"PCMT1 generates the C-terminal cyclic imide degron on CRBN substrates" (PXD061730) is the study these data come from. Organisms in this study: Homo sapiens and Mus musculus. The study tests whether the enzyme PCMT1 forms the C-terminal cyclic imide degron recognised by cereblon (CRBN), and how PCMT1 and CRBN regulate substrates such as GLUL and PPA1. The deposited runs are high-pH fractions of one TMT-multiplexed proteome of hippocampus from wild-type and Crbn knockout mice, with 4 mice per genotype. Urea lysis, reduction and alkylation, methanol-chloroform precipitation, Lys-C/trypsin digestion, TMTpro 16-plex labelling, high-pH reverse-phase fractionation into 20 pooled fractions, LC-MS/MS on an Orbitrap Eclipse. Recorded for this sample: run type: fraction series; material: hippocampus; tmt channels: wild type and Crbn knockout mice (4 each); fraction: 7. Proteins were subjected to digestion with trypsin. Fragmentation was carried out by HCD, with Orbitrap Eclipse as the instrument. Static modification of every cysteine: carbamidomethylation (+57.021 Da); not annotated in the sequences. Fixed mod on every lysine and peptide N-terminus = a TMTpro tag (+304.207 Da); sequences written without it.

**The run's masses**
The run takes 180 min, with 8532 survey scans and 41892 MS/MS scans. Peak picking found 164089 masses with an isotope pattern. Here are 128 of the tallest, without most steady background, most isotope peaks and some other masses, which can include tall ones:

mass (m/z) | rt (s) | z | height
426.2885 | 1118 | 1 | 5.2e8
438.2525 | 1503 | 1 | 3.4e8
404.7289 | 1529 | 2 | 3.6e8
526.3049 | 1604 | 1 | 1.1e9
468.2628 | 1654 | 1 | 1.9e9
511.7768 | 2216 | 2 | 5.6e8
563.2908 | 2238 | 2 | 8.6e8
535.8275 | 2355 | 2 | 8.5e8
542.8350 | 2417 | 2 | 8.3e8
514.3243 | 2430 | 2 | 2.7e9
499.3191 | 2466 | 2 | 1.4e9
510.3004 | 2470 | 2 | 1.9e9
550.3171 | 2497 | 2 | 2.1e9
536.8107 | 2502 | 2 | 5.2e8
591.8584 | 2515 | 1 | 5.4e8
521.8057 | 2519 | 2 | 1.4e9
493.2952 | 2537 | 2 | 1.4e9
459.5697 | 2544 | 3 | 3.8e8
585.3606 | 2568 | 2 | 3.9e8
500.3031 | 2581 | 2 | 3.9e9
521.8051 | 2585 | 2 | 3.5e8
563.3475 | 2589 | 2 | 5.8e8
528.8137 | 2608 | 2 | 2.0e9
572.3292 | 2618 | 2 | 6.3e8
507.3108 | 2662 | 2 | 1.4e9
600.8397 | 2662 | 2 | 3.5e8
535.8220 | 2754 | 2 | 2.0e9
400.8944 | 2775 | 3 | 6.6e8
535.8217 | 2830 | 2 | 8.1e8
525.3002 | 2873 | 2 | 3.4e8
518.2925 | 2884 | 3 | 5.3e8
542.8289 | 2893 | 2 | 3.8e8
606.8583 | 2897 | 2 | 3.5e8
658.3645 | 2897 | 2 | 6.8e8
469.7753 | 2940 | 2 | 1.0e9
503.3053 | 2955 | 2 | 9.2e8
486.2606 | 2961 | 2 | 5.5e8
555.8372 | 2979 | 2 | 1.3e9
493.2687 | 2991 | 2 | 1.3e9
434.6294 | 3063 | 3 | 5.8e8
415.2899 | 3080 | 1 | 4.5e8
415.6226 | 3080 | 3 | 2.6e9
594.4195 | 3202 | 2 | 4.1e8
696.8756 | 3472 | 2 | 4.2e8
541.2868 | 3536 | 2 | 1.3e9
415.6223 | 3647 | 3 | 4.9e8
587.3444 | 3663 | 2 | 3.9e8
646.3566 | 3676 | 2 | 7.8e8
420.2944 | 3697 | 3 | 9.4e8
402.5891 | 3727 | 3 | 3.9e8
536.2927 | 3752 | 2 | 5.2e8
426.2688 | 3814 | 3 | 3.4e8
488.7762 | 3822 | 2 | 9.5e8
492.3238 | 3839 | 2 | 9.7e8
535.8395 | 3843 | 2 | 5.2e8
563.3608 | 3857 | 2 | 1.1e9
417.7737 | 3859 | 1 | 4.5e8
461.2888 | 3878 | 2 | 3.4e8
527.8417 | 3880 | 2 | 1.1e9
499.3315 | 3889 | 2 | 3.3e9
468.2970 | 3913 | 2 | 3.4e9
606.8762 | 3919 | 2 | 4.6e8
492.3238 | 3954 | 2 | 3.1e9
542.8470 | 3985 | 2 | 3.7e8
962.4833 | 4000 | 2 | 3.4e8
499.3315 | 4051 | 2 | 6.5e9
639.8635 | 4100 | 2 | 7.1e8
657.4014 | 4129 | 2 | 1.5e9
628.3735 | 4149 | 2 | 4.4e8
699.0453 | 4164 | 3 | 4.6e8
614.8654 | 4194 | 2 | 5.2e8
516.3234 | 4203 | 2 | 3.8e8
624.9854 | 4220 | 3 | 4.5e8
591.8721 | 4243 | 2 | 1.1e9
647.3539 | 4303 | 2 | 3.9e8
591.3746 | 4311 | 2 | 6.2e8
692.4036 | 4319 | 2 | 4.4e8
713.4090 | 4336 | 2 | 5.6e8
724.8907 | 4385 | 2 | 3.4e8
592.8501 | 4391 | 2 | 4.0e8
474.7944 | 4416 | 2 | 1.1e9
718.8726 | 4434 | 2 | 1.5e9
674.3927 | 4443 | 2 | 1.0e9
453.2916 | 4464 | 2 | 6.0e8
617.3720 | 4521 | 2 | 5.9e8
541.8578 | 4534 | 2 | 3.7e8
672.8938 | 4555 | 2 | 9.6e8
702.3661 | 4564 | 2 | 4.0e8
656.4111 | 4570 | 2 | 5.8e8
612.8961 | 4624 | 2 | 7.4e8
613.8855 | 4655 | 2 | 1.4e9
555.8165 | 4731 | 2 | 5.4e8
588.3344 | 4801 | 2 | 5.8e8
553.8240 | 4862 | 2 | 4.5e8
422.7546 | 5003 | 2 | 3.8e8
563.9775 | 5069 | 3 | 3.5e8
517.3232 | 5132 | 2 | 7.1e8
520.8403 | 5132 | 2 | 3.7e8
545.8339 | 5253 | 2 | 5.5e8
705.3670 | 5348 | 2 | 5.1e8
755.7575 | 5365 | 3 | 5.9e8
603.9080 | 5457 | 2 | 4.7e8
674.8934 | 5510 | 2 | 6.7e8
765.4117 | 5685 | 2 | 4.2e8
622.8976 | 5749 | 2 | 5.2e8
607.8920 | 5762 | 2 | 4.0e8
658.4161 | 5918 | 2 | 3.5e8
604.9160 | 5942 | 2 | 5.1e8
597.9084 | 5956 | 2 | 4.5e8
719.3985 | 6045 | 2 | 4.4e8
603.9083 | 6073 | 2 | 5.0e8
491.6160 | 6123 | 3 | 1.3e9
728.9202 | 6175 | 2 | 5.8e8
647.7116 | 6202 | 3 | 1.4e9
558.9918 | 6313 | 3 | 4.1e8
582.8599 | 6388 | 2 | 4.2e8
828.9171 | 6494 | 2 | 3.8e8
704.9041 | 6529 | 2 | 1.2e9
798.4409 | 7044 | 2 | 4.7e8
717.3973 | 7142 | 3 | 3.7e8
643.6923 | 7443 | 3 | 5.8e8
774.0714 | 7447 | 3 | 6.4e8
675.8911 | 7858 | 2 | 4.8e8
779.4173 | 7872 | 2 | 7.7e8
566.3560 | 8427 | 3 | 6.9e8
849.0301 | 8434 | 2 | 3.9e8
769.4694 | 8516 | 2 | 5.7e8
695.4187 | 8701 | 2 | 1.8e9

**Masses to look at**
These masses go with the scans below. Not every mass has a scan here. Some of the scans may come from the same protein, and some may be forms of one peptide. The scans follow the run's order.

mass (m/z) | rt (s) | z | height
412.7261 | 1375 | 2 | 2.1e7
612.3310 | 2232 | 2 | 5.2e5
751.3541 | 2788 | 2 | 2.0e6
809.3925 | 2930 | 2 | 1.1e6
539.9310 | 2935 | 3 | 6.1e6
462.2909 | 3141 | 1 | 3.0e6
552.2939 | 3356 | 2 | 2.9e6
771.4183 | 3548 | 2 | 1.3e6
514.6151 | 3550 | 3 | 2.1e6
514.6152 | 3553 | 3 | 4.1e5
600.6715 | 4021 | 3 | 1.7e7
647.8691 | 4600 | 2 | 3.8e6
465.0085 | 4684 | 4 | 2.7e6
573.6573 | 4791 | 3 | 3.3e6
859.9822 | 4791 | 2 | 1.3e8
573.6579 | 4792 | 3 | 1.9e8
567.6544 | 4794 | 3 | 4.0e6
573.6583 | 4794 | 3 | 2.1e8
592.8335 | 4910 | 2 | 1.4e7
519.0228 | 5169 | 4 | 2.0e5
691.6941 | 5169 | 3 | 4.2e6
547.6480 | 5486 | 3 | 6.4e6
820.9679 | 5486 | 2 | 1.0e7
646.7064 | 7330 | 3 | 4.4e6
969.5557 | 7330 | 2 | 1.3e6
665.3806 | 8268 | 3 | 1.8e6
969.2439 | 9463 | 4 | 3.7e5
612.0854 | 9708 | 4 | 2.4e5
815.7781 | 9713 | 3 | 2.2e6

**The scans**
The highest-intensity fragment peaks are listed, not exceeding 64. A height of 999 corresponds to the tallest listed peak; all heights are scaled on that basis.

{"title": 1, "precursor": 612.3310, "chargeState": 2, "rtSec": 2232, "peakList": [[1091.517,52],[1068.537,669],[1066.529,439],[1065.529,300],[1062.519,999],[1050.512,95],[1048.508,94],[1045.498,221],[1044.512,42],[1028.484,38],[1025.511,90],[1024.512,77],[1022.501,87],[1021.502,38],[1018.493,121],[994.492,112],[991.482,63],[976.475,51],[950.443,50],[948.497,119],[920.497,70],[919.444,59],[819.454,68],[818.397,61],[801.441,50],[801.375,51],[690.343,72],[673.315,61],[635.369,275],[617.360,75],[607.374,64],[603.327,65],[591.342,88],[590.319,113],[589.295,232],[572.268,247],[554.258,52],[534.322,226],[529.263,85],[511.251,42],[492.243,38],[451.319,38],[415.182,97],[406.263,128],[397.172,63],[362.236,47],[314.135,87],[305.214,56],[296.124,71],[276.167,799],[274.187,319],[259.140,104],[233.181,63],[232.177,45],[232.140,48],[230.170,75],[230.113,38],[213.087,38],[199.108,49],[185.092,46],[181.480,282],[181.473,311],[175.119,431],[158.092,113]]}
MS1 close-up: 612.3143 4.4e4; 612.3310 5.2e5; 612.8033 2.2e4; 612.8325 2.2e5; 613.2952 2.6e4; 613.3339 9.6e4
Candidate: TQTPSETR [0.99]
Fragment annotation:
m/z 158.092: y_1-NH3+
m/z 175.119: y_1+
m/z 259.140: y_2-NH3+
m/z 276.167: y_2+
m/z 296.124: int. PSE-H2O
m/z 305.214: tag ion
m/z 314.135: int. PSE
m/z 406.263: b_1+
m/z 415.182: int. TPSE
m/z 492.243: y_4+
m/z 534.322: b_2+
m/z 572.268: y_5-NH3+
m/z 589.295: y_5+
m/z 603.327: parent-H2O++
m/z 607.374: a_3+
m/z 617.360: b_3-H2O+
m/z 635.369: b_3+
m/z 673.315: y_6-NH3+
m/z 690.343: y_6+
m/z 801.375: y_7-NH3+
m/z 801.441: b_5-H2O+
m/z 818.397: y_7+
m/z 819.454: b_5+
m/z 920.497: a_6+
m/z 948.497: b_6+

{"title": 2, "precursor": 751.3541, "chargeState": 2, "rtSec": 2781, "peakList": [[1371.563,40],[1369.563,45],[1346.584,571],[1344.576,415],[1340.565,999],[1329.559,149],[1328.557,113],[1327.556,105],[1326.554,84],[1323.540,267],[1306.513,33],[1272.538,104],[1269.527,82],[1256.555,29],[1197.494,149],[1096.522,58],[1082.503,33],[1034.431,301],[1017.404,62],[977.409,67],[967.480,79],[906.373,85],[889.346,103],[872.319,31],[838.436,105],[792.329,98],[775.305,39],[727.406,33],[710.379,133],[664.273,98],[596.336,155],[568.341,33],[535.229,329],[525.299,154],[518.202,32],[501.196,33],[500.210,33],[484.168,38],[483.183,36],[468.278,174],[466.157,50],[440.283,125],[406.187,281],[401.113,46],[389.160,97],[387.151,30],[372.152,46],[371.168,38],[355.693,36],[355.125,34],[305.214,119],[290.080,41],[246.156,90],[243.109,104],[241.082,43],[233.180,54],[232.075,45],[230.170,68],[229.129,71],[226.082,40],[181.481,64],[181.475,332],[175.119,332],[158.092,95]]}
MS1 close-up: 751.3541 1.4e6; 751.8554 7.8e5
Candidate: YGANQEECAR [0.99]
Fragment annotation:
m/z 158.092: y_1-NH3+
m/z 175.119: y_1+
m/z 229.129: y_2-NH3+
m/z 232.075: int. CA
m/z 243.109: int. NQ
m/z 246.156: y_2+
m/z 290.080: int. EC
m/z 305.214: tag ion
m/z 371.168: int. GANQ
m/z 372.152: int. NQE
m/z 387.151: int. QEE
m/z 389.160: y_3-NH3+
m/z 406.187: y_3+
m/z 440.283: a_1+
m/z 468.278: b_1+
m/z 501.196: int. NQEE
m/z 518.202: y_4-NH3+
m/z 525.299: b_2+
m/z 535.229: y_4+
m/z 568.341: a_3+
m/z 596.336: b_3+
m/z 664.273: y_5+
m/z 710.379: b_4+
m/z 775.305: y_6-NH3+
m/z 792.329: y_6+
m/z 838.436: b_5+
m/z 889.346: y_7-NH3+
m/z 906.373: y_7+
m/z 967.480: b_6+
m/z 977.409: y_8+
m/z 1017.404: y_9-NH3+
m/z 1034.431: y_9+
m/z 1096.522: b_7+
m/z 1256.555: b_8+

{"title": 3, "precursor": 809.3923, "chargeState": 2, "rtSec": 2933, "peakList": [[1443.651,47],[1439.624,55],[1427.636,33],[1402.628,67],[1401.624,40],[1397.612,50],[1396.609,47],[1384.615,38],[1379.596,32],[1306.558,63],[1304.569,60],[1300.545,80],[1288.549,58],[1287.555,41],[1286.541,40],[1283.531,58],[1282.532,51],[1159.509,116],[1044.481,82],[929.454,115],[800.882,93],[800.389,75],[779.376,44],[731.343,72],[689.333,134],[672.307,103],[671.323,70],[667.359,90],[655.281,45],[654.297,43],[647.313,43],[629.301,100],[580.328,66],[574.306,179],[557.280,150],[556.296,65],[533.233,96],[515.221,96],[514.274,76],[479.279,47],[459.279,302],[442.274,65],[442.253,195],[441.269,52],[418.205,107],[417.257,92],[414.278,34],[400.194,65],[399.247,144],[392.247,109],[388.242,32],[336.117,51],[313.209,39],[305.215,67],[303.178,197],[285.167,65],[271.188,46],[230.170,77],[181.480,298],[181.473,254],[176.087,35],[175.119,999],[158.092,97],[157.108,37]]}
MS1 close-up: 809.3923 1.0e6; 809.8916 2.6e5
Candidate: SSTSFDDDAGRR [0.99]
Fragment annotation:
m/z 157.108: y_1-H2O+
m/z 158.092: y_1-NH3+
m/z 175.119: y_1+
m/z 285.167: int. AGR
m/z 305.215: tag ion
m/z 313.209: y_2-H2O+
m/z 388.242: y_3+
m/z 392.247: b_1+
m/z 400.194: int. DAGR
m/z 441.269: y_4-H2O+
m/z 442.253: y_4-NH3+
m/z 459.279: y_4+
m/z 479.279: b_2+
m/z 556.296: y_5-H2O+
m/z 557.280: y_5-NH3+
m/z 574.306: y_5+
m/z 580.328: b_3+
m/z 667.359: b_4+
m/z 671.323: y_6-H2O+
m/z 672.307: y_6-NH3+
m/z 689.333: y_6+
m/z 800.389: parent-H2O++
m/z 800.882: parent-NH3++
m/z 929.454: b_6+
m/z 1044.481: b_7+
m/z 1159.509: b_8+

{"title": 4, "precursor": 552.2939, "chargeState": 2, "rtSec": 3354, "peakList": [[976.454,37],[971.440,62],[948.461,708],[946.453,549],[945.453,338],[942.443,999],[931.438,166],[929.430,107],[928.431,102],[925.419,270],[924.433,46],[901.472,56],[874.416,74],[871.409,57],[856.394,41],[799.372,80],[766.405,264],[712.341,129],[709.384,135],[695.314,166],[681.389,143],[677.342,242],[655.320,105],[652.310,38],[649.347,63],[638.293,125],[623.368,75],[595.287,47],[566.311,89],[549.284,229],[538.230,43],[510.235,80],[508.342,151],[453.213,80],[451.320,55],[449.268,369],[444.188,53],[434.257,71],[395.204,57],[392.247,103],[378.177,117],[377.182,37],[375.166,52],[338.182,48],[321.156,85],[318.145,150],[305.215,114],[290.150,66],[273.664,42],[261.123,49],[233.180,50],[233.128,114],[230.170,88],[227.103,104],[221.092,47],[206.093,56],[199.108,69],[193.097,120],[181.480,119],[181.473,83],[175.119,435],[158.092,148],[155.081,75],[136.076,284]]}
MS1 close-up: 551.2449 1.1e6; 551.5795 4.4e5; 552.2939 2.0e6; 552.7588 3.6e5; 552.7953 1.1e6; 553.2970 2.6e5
Candidate: SGPYGYR [0.99]
Fragment annotation:
m/z 136.076: imm Y
m/z 158.092: y_1-NH3+
m/z 175.119: y_1+
m/z 305.215: tag ion
m/z 318.145: int. GPY
m/z 321.156: y_2-NH3+
m/z 338.182: y_2+
m/z 375.166: int. GPYG
m/z 378.177: y_3-NH3+
m/z 392.247: b_1+
m/z 395.204: y_3+
m/z 449.268: b_2+
m/z 638.293: y_5-NH3+
m/z 655.320: y_5+
m/z 681.389: a_4+
m/z 695.314: y_6-NH3+
m/z 709.384: b_4+
m/z 712.341: y_6+
m/z 766.405: b_5+

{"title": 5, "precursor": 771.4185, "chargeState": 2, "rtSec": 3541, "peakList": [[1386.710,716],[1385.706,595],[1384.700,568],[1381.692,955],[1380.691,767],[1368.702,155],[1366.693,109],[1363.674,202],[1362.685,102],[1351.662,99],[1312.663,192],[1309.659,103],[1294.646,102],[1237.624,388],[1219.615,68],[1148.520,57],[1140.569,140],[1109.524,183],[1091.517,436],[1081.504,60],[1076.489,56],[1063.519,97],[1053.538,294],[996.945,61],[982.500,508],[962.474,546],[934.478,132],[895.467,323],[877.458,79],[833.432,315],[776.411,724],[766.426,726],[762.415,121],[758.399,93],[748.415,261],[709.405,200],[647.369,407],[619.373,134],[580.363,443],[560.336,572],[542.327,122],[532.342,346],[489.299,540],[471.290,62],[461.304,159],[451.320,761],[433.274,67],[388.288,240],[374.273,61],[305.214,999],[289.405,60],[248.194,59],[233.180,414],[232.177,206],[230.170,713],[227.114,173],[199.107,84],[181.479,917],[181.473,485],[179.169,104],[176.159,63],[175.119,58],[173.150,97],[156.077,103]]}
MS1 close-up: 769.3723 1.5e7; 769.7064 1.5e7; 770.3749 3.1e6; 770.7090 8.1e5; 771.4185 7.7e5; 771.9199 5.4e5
Candidate: PSASEGEEK [0.99]
Fragment annotation:
m/z 305.214: tag ion
m/z 374.273: a_1+
m/z 451.320: y_1+
m/z 461.304: a_2+
m/z 471.290: b_2-H2O+
m/z 489.299: b_2+
m/z 532.342: a_3+
m/z 542.327: b_3-H2O+
m/z 560.336: b_3+
m/z 580.363: y_2+
m/z 619.373: a_4+
m/z 647.369: b_4+
m/z 709.405: y_3+
m/z 748.415: y_4-H2O+
m/z 758.399: b_5-H2O+
m/z 762.415: parent-H2O++
m/z 766.426: y_4+
m/z 776.411: b_5+
m/z 833.432: b_6+
m/z 877.458: y_5-H2O+
m/z 895.467: y_5+
m/z 934.478: a_7+
m/z 962.474: b_7+
m/z 982.500: y_6+
m/z 1053.538: y_7+
m/z 1063.519: a_8+
m/z 1091.517: b_8+
m/z 1140.569: y_8+

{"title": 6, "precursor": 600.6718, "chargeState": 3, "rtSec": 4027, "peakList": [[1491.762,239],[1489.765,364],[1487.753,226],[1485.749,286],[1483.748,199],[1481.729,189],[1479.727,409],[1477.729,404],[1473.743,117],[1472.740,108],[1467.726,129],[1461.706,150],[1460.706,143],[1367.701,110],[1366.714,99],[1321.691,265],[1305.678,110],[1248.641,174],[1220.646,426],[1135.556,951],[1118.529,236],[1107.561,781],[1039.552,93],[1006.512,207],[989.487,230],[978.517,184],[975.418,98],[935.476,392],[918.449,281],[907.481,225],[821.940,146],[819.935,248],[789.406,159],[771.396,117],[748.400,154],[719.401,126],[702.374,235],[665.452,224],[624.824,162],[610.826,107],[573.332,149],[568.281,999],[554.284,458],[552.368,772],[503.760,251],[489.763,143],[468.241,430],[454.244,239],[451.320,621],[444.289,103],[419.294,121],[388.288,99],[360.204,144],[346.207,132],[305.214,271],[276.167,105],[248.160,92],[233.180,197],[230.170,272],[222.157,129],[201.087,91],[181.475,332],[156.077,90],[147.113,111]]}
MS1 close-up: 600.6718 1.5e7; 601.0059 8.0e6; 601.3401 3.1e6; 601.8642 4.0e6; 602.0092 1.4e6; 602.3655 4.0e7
Candidate: REESEAELTK [0.99]
Fragment annotation:
m/z 201.087: int. EA
m/z 305.214: tag ion
m/z 360.204: b_3++
m/z 451.320: y_1+
m/z 468.241: b_5++
m/z 503.760: b_6++
m/z 552.368: y_2+
m/z 568.281: b_7++
m/z 573.332: b_2-NH3+
m/z 624.824: b_8++
m/z 665.452: y_3+
m/z 702.374: b_3-NH3+
m/z 719.401: b_3+
m/z 789.406: b_4-NH3+
m/z 907.481: a_5+
m/z 918.449: b_5-NH3+
m/z 935.476: b_5+
m/z 978.517: a_6+
m/z 989.487: b_6-NH3+
m/z 1006.512: b_6+
m/z 1107.561: a_7+
m/z 1118.529: b_7-NH3+
m/z 1135.556: b_7+
m/z 1220.646: a_8+
m/z 1248.641: b_8+
m/z 1321.691: y_9-H2O+

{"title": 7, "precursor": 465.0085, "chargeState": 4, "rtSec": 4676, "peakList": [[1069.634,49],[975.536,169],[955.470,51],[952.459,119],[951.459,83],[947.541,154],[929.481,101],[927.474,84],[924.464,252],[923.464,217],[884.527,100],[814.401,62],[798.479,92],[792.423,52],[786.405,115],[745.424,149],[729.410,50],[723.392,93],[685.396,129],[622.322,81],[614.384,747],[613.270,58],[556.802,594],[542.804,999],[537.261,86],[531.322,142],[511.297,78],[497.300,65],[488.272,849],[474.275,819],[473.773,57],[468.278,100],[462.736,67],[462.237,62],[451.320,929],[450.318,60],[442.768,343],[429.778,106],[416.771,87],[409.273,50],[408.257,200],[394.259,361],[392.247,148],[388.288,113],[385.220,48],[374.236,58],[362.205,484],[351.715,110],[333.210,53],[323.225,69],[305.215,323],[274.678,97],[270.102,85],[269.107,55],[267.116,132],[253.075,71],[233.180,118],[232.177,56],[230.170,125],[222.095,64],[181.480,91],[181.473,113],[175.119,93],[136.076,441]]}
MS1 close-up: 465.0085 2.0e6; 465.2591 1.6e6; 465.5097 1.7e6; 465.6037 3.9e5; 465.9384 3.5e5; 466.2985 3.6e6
Candidate: SRPGLCHMYK [0.99]
Fragment annotation:
m/z 136.076: imm Y
m/z 269.107: int. HM
m/z 274.678: b_2++
m/z 305.215: tag ion
m/z 351.715: b_4++
m/z 392.247: b_1+
m/z 408.257: b_5++
m/z 451.320: y_1+
m/z 488.272: b_6++
m/z 531.322: b_2-NH3+
m/z 556.802: b_7++
m/z 614.384: y_2+
m/z 622.322: b_8++
m/z 685.396: b_4-NH3+
m/z 745.424: y_3+
m/z 798.479: b_5-NH3+
m/z 947.541: a_6+
m/z 975.536: b_6+

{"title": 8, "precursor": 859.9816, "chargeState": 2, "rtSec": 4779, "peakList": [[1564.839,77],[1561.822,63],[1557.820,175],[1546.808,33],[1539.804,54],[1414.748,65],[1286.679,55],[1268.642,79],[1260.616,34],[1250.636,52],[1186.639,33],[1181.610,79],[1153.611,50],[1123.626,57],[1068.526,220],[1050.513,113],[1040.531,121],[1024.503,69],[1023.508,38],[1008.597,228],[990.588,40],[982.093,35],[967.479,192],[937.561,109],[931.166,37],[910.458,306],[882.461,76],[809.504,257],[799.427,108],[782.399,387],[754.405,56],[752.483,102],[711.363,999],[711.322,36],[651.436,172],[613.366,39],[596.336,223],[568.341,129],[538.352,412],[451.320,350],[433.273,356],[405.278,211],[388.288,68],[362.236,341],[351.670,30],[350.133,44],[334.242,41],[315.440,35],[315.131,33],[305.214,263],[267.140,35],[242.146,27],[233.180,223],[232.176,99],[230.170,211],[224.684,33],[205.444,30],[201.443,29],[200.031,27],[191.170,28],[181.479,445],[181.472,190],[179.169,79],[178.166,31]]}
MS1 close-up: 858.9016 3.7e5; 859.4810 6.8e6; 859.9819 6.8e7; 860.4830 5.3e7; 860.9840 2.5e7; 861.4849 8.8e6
Candidate: GAYDAQGTLSK [0.99]
Fragment annotation:
m/z 305.214: tag ion
m/z 315.131: int. DAQ
m/z 334.242: a_1+
m/z 350.133: int. AYD
m/z 362.236: b_1+
m/z 405.278: a_2+
m/z 433.273: b_2+
m/z 451.320: y_1+
m/z 538.352: y_2+
m/z 568.341: a_3+
m/z 596.336: b_3+
m/z 651.436: y_3+
m/z 711.363: b_4+
m/z 752.483: y_4+
m/z 754.405: a_5+
m/z 782.399: b_5+
m/z 809.504: y_5+
m/z 882.461: a_6+
m/z 910.458: b_6+
m/z 937.561: y_6+
m/z 967.479: b_7+
m/z 990.588: y_7-H2O+
m/z 1008.597: y_7+
m/z 1040.531: a_8+
m/z 1050.513: b_8-H2O+
m/z 1068.526: b_8+
m/z 1123.626: y_8+
m/z 1153.611: a_9+
m/z 1181.610: b_9+
m/z 1250.636: b_10-H2O+
m/z 1268.642: b_10+
m/z 1286.679: y_9+

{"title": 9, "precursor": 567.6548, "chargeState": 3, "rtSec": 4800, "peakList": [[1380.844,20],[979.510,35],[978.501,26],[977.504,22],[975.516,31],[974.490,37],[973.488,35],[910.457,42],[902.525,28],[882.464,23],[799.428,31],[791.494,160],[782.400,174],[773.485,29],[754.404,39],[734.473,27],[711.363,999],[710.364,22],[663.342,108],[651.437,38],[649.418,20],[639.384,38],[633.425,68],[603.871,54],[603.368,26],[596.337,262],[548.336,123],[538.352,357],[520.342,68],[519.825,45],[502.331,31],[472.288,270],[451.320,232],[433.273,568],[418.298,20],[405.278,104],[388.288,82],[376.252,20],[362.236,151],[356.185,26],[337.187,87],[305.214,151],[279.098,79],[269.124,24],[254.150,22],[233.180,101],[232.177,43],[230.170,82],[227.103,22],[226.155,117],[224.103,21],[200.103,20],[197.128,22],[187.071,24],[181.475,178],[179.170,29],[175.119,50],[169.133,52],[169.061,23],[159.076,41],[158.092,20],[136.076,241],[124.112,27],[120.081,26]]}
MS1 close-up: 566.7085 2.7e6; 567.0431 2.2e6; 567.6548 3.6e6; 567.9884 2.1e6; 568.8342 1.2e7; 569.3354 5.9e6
Candidate: unknown

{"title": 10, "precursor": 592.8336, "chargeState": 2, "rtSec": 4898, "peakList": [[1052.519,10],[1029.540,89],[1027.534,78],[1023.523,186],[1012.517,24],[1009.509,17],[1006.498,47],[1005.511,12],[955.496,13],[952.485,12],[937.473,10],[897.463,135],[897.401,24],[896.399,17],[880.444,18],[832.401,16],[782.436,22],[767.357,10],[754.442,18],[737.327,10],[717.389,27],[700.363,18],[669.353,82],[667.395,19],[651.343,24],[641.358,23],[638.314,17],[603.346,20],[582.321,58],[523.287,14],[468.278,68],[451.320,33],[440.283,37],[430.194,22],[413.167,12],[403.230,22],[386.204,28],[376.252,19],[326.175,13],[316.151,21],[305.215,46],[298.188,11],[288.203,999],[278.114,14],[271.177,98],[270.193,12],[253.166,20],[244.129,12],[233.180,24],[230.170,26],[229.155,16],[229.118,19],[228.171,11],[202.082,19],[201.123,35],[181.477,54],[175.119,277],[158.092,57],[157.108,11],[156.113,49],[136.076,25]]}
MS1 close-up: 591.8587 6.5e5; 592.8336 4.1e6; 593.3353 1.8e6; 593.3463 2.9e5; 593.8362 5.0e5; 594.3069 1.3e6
Candidate: YNSLDLR [0.99]
Fragment annotation:
m/z 136.076: imm Y
m/z 157.108: y_1-H2O+
m/z 158.092: y_1-NH3+
m/z 175.119: y_1+
m/z 201.123: int. SL
m/z 202.082: int. NS
m/z 229.118: int. LD
m/z 270.193: y_2-H2O+
m/z 271.177: y_2-NH3+
m/z 288.203: y_2+
m/z 305.215: tag ion
m/z 316.151: int. SLD
m/z 386.204: y_3-NH3+
m/z 403.230: y_3+
m/z 430.194: int. NSLD
m/z 440.283: a_1+
m/z 468.278: b_1+
m/z 582.321: b_2+
m/z 603.346: y_5+
m/z 641.358: a_3+
m/z 651.343: b_3-H2O+
m/z 669.353: b_3+
m/z 700.363: y_6-NH3+
m/z 717.389: y_6+
m/z 754.442: a_4+
m/z 782.436: b_4+
m/z 880.444: b_5-NH3+
m/z 897.463: b_5+

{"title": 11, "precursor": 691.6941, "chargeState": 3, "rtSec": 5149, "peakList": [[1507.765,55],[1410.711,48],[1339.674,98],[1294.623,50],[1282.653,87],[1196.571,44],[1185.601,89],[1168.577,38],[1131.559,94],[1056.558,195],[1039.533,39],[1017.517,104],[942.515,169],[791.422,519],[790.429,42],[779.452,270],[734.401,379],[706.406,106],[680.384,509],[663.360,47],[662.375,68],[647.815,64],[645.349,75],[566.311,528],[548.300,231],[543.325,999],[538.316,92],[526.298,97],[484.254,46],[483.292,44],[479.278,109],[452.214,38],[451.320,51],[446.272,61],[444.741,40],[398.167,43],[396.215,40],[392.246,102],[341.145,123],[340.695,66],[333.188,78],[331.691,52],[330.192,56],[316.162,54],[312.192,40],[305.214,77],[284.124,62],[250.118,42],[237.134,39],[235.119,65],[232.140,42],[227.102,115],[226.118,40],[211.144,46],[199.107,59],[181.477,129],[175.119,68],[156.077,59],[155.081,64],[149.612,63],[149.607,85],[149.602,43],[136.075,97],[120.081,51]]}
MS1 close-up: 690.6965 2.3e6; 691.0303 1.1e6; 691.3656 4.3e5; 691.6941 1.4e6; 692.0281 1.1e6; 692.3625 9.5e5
Candidate: SSSPAGPENYVHPLTGR [0.99]
Fragment annotation:
m/z 136.075: imm Y
m/z 155.081: int. GP
m/z 175.119: y_1+
m/z 199.107: int. PE-CO
m/z 211.144: int. PL
m/z 226.118: int. PAG
m/z 227.102: int. PE
m/z 232.140: y_2+
m/z 235.119: int. HP
m/z 237.134: int. VH
m/z 284.124: int. GPE
m/z 305.214: tag ion
m/z 312.192: int. PLT
m/z 316.162: y_3-NH3+
m/z 331.691: y_6-H2O++
m/z 333.188: y_3+
m/z 340.695: y_6++
m/z 341.145: int. PEN
m/z 392.246: b_1+
m/z 398.167: int. GPEN
m/z 446.272: y_4+
m/z 452.214: int. PAGPE
m/z 479.278: b_2+
m/z 526.298: y_5-NH3+
m/z 538.316: a_3+
m/z 543.325: y_5+
m/z 548.300: b_3-H2O+
m/z 566.311: b_3+
m/z 645.349: b_4-H2O+
m/z 662.375: y_6-H2O+
m/z 663.360: b_4+
m/z 680.384: y_6+
m/z 706.406: a_5+
m/z 734.401: b_5+
m/z 779.452: y_7+
m/z 791.422: b_6+
m/z 942.515: y_8+
m/z 1017.517: b_8+
m/z 1039.533: y_9-NH3+
m/z 1056.558: y_9+
m/z 1131.559: b_9+
m/z 1168.577: y_10-NH3+
m/z 1185.601: y_10+
m/z 1282.653: y_11+
m/z 1294.623: b_10+
m/z 1339.674: y_12+
m/z 1410.711: y_13+
m/z 1507.765: y_14+

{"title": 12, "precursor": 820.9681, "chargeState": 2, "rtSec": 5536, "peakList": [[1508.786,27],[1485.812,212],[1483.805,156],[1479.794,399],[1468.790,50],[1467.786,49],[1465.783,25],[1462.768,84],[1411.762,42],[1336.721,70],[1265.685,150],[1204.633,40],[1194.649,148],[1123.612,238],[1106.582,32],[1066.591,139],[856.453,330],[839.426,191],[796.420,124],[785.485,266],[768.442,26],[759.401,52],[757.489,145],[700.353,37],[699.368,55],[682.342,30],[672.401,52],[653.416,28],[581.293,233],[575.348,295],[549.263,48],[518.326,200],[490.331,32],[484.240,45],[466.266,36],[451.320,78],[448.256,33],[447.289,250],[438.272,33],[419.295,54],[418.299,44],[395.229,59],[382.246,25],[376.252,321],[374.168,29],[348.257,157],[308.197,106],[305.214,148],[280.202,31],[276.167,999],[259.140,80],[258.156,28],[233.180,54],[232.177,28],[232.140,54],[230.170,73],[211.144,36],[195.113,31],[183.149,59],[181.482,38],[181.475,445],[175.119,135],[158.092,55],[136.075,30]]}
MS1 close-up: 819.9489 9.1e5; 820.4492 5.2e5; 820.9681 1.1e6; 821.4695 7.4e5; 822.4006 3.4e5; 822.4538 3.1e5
Candidate: AAAGPLPPISADTR [0.99]
Fragment annotation:
m/z 158.092: y_1-NH3+
m/z 175.119: y_1+
m/z 183.149: int. PL-CO
m/z 195.113: int. PP
m/z 211.144: int. PL
m/z 258.156: y_2-H2O+
m/z 259.140: y_2-NH3+
m/z 276.167: y_2+
m/z 305.214: tag ion
m/z 308.197: int. PLP
m/z 348.257: a_1+
m/z 374.168: y_3-NH3+
m/z 376.252: b_1+
m/z 395.229: int. PPIS
m/z 419.295: a_2+
m/z 447.289: b_2+
m/z 466.266: int. PPISA
m/z 484.240: int. PISAD
m/z 490.331: a_3+
m/z 518.326: b_3+
m/z 549.263: y_5+
m/z 575.348: b_4+
m/z 581.293: int. PPISAD
m/z 672.401: b_5+
m/z 757.489: a_6+
m/z 759.401: y_7+
m/z 785.485: b_6+
m/z 839.426: y_8-NH3+
m/z 856.453: y_8+
m/z 1066.591: y_10+
m/z 1106.582: y_11-NH3+
m/z 1123.612: y_11+
m/z 1194.649: y_12+
m/z 1265.685: y_13+

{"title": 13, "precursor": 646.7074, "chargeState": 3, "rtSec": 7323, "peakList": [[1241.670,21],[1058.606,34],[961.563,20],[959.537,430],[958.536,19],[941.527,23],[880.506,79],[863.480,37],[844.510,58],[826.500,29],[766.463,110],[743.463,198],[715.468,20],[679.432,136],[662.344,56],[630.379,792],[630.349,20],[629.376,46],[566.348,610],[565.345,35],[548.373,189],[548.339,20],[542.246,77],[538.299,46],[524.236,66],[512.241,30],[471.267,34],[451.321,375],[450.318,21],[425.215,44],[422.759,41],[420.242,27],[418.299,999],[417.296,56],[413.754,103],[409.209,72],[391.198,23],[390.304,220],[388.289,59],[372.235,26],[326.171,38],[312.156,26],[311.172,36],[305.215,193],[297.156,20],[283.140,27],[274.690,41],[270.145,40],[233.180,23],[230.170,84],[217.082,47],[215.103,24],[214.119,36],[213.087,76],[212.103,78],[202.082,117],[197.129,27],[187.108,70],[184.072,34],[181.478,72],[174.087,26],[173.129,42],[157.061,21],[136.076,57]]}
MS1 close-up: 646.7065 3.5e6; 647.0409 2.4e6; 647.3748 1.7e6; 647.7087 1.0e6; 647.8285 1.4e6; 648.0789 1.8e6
Candidate: IPDLTDVNSIDK [0.99]
Fragment annotation:
m/z 174.087: int. NS-CO
m/z 184.072: int. NS-H2O
m/z 187.108: int. DV-CO
m/z 202.082: int. NS
m/z 213.087: int. PD
m/z 214.119: int. VN
m/z 215.103: int. DV
m/z 217.082: int. TD
m/z 305.215: tag ion
m/z 326.171: int. PDL
m/z 390.304: a_1+
m/z 418.299: b_1+
m/z 451.321: y_1+
m/z 542.246: int. PDLTD
m/z 548.339: y_2-H2O+
m/z 566.348: y_2+
m/z 630.379: b_3+
m/z 679.432: y_3+
m/z 715.468: a_4+
m/z 743.463: b_4+
m/z 766.463: y_4+
m/z 826.500: b_5-H2O+
m/z 844.510: b_5+
m/z 863.480: y_5-NH3+
m/z 880.506: y_5+
m/z 941.527: b_6-H2O+
m/z 959.537: b_6+
m/z 961.563: y_6-H2O+
m/z 1058.606: b_7+
m/z 1241.670: b_9-H2O+

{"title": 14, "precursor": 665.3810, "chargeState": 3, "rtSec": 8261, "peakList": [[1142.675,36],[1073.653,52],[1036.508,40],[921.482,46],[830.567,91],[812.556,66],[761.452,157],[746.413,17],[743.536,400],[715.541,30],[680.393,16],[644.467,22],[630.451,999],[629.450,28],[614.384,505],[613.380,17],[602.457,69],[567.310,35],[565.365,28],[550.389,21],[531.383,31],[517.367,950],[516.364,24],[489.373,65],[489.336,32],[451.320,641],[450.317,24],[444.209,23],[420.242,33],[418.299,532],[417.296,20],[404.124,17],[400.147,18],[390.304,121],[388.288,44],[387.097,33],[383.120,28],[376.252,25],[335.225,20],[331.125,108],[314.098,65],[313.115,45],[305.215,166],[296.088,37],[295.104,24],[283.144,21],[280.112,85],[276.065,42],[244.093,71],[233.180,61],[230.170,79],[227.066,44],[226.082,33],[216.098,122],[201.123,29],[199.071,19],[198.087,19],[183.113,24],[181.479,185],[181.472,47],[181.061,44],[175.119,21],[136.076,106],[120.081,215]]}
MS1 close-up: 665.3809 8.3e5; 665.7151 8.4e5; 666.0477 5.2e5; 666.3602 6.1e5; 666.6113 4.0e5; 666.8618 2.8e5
Candidate: LVILSQDCFYK [0.99]
Fragment annotation:
m/z 120.081: imm F
m/z 136.076: imm Y
m/z 183.113: int. LS-H2O
m/z 198.087: int. SQ-H2O
m/z 201.123: int. LS
m/z 216.098: int. SQ
m/z 244.093: int. QD
m/z 276.065: int. DC
m/z 305.215: tag ion
m/z 313.115: int. SQD-H2O
m/z 331.125: int. SQD
m/z 390.304: a_1+
m/z 404.124: int. QDC
m/z 418.299: b_1+
m/z 444.209: int. LSQD
m/z 451.320: y_1+
m/z 489.373: a_2+
m/z 517.367: b_2+
m/z 602.457: a_3+
m/z 614.384: y_2+
m/z 630.451: b_3+
m/z 715.541: a_4+
m/z 743.536: b_4+
m/z 761.452: y_3+
m/z 812.556: b_5-H2O+
m/z 830.567: b_5+
m/z 921.482: y_4+
m/z 1036.508: y_5+
m/z 1073.653: b_7+

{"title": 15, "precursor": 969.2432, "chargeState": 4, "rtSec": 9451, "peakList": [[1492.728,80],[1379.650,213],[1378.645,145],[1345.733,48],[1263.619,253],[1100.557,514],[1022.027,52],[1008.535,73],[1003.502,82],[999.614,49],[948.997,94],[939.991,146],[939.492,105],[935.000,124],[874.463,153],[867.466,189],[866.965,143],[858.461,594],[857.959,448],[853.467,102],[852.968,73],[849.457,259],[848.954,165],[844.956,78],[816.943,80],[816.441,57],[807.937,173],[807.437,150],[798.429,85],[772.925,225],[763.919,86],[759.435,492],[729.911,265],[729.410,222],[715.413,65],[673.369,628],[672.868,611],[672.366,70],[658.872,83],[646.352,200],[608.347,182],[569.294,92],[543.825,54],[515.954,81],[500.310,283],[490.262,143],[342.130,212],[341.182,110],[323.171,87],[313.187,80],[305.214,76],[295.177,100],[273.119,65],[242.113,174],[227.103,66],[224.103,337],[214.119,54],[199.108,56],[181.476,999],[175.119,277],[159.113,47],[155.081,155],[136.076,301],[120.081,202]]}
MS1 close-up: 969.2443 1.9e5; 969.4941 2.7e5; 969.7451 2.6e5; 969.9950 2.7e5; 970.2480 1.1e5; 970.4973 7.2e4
Candidate: FKDSEEISSTYFPGSVIDYPEDIGVSLDR [0.99]
Fragment annotation:
m/z 120.081: imm F
m/z 136.076: imm Y
m/z 155.081: int. PG
m/z 175.119: y_1+
m/z 199.108: int. PE-CO
m/z 224.103: int. PGS-H2O
m/z 227.103: int. PE
m/z 242.113: int. PGS
m/z 273.119: y_2-NH3+
m/z 305.214: tag ion
m/z 341.182: int. PGSV
m/z 342.130: int. PED
m/z 490.262: y_4+
m/z 500.310: b_3++
m/z 543.825: b_4++
m/z 569.294: int. PGSVID
m/z 608.347: b_5++
m/z 646.352: y_6+
m/z 672.868: b_6++
m/z 673.369: b_6++ isotope
m/z 729.410: b_7++
m/z 729.911: b_7++ isotope
m/z 759.435: y_7+
m/z 763.919: b_8-H2O++
m/z 772.925: b_8++
m/z 807.437: b_9-H2O++
m/z 807.937: b_9-H2O++ isotope
m/z 816.441: b_9++
m/z 816.943: b_9++ isotope
m/z 857.959: b_10-H2O++
m/z 858.461: b_10-H2O++ isotope
m/z 866.965: b_10++
m/z 867.466: b_10++ isotope
m/z 874.463: y_8+
m/z 939.492: b_11-H2O++
m/z 939.991: b_11-NH3++
m/z 999.614: b_3+
m/z 1003.502: y_9+
m/z 1022.027: b_12++
m/z 1100.557: y_10+
m/z 1263.619: y_11+
m/z 1378.645: y_12+
m/z 1379.650: y_12+ isotope

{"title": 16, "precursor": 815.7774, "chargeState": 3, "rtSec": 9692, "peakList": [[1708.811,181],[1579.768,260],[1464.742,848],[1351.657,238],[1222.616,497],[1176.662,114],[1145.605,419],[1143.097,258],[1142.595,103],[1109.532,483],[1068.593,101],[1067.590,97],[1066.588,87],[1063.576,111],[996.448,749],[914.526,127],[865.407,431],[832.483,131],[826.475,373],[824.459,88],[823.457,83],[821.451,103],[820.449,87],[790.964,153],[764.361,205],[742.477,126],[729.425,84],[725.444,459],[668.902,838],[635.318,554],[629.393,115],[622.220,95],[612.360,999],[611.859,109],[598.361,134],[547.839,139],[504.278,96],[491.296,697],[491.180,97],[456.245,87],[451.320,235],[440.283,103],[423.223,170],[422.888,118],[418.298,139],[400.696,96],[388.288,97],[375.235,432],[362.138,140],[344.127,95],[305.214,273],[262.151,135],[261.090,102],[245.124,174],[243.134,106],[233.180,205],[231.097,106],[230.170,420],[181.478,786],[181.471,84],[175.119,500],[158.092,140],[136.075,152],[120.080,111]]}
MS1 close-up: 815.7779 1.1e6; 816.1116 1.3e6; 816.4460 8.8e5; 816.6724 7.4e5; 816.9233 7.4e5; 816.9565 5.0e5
Candidate: KEDLELIMTEMEISR [0.99]
Fragment annotation:
m/z 158.092: y_1-NH3+
m/z 175.119: y_1+
m/z 231.097: int. TE
m/z 243.134: int. LE
m/z 245.124: y_2-NH3+
m/z 261.090: int. EM
m/z 262.151: y_2+
m/z 305.214: tag ion
m/z 344.127: int. MTE-H2O
m/z 362.138: int. MTE
m/z 375.235: y_3+
m/z 491.180: int. TEME
m/z 491.296: b_3++
m/z 504.278: y_4+
m/z 547.839: b_4++
m/z 612.360: b_5++
m/z 635.318: y_5+
m/z 668.902: b_6++
m/z 725.444: b_7++
m/z 764.361: y_6+
m/z 790.964: b_8++
m/z 832.483: b_9-H2O++
m/z 865.407: y_7+
m/z 996.448: y_8+
m/z 1109.532: y_9+
m/z 1222.616: y_10+
m/z 1351.657: y_11+
m/z 1464.742: y_12+
m/z 1579.768: y_13+
m/z 1708.811: y_14+

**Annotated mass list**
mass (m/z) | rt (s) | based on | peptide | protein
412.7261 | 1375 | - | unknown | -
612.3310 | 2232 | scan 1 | TQTPSETR | Pclo
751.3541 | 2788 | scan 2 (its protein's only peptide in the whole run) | YGANQEECAR | Ksr2 (rests on one peptide)
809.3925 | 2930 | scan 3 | SSTSFDDDAGRR | Pclo
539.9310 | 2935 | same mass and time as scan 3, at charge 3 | SSTSFDDDAGRR | Pclo
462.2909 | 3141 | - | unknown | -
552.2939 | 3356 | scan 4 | SGPYGYR | Pclo
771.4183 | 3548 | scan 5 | PSASEGEEK | Pclo
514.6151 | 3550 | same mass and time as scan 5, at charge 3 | PSASEGEEK | Pclo
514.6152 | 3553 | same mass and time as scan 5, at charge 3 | PSASEGEEK | Pclo
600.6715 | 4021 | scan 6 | REESEAELTK | Pclo
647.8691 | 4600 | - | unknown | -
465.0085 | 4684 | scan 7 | SRPGLCHMYK | Mbp
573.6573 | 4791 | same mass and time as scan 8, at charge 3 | GAYDAQGTLSK | Mbp (or a close relative)
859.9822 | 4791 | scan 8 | GAYDAQGTLSK | Mbp (or a close relative)
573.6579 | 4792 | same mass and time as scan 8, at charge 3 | GAYDAQGTLSK | Mbp (or a close relative)
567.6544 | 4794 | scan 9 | unknown | -
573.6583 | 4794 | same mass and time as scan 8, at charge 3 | GAYDAQGTLSK | Mbp (or a close relative)
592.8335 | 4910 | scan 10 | YNSLDLR | Pclo
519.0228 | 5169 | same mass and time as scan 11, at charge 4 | SSSPAGPENYVHPLTGR | Shank2
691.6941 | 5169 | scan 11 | SSSPAGPENYVHPLTGR | Shank2
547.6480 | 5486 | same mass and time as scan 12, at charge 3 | AAAGPLPPISADTR | Pclo
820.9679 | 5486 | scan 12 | AAAGPLPPISADTR | Pclo
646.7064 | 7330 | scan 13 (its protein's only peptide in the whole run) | IPDLTDVNSIDK | Gabrb1 (rests on one peptide)
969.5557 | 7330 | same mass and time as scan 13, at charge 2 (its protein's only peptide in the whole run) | IPDLTDVNSIDK | Gabrb1 (rests on one peptide)
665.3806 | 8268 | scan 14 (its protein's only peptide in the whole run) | LVILSQDCFYK | Uck1 (rests on one peptide)
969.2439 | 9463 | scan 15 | FKDSEEISSTYFPGSVIDYPEDIGVSLDR | Pclo
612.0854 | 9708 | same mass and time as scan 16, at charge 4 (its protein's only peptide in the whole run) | KEDLELIMTEMEISR | Hypk (rests on one peptide)
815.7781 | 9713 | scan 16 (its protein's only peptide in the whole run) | KEDLELIMTEMEISR | Hypk (rests on one peptide)

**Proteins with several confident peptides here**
- Scans 1, 3, 4, 5, 6, 10, 12 and 15: 8 peptides of Protein piccolo (Pclo, Q9QYX7). These scans cover residues 1190-1198, 1388-1395, 1550-1561, 2155-2183, 2257-2266, 2908-2914, 3934-3940 and 4304-4317 of its 5068 residues.
- Scans 7 and 8: 2 peptides of Isoform 4 of Myelin basic protein (Mbp, P04370-4). These scans cover residues 74-83 and 167-177 of its 195 residues. 1 of the peptides could also come from a close relative.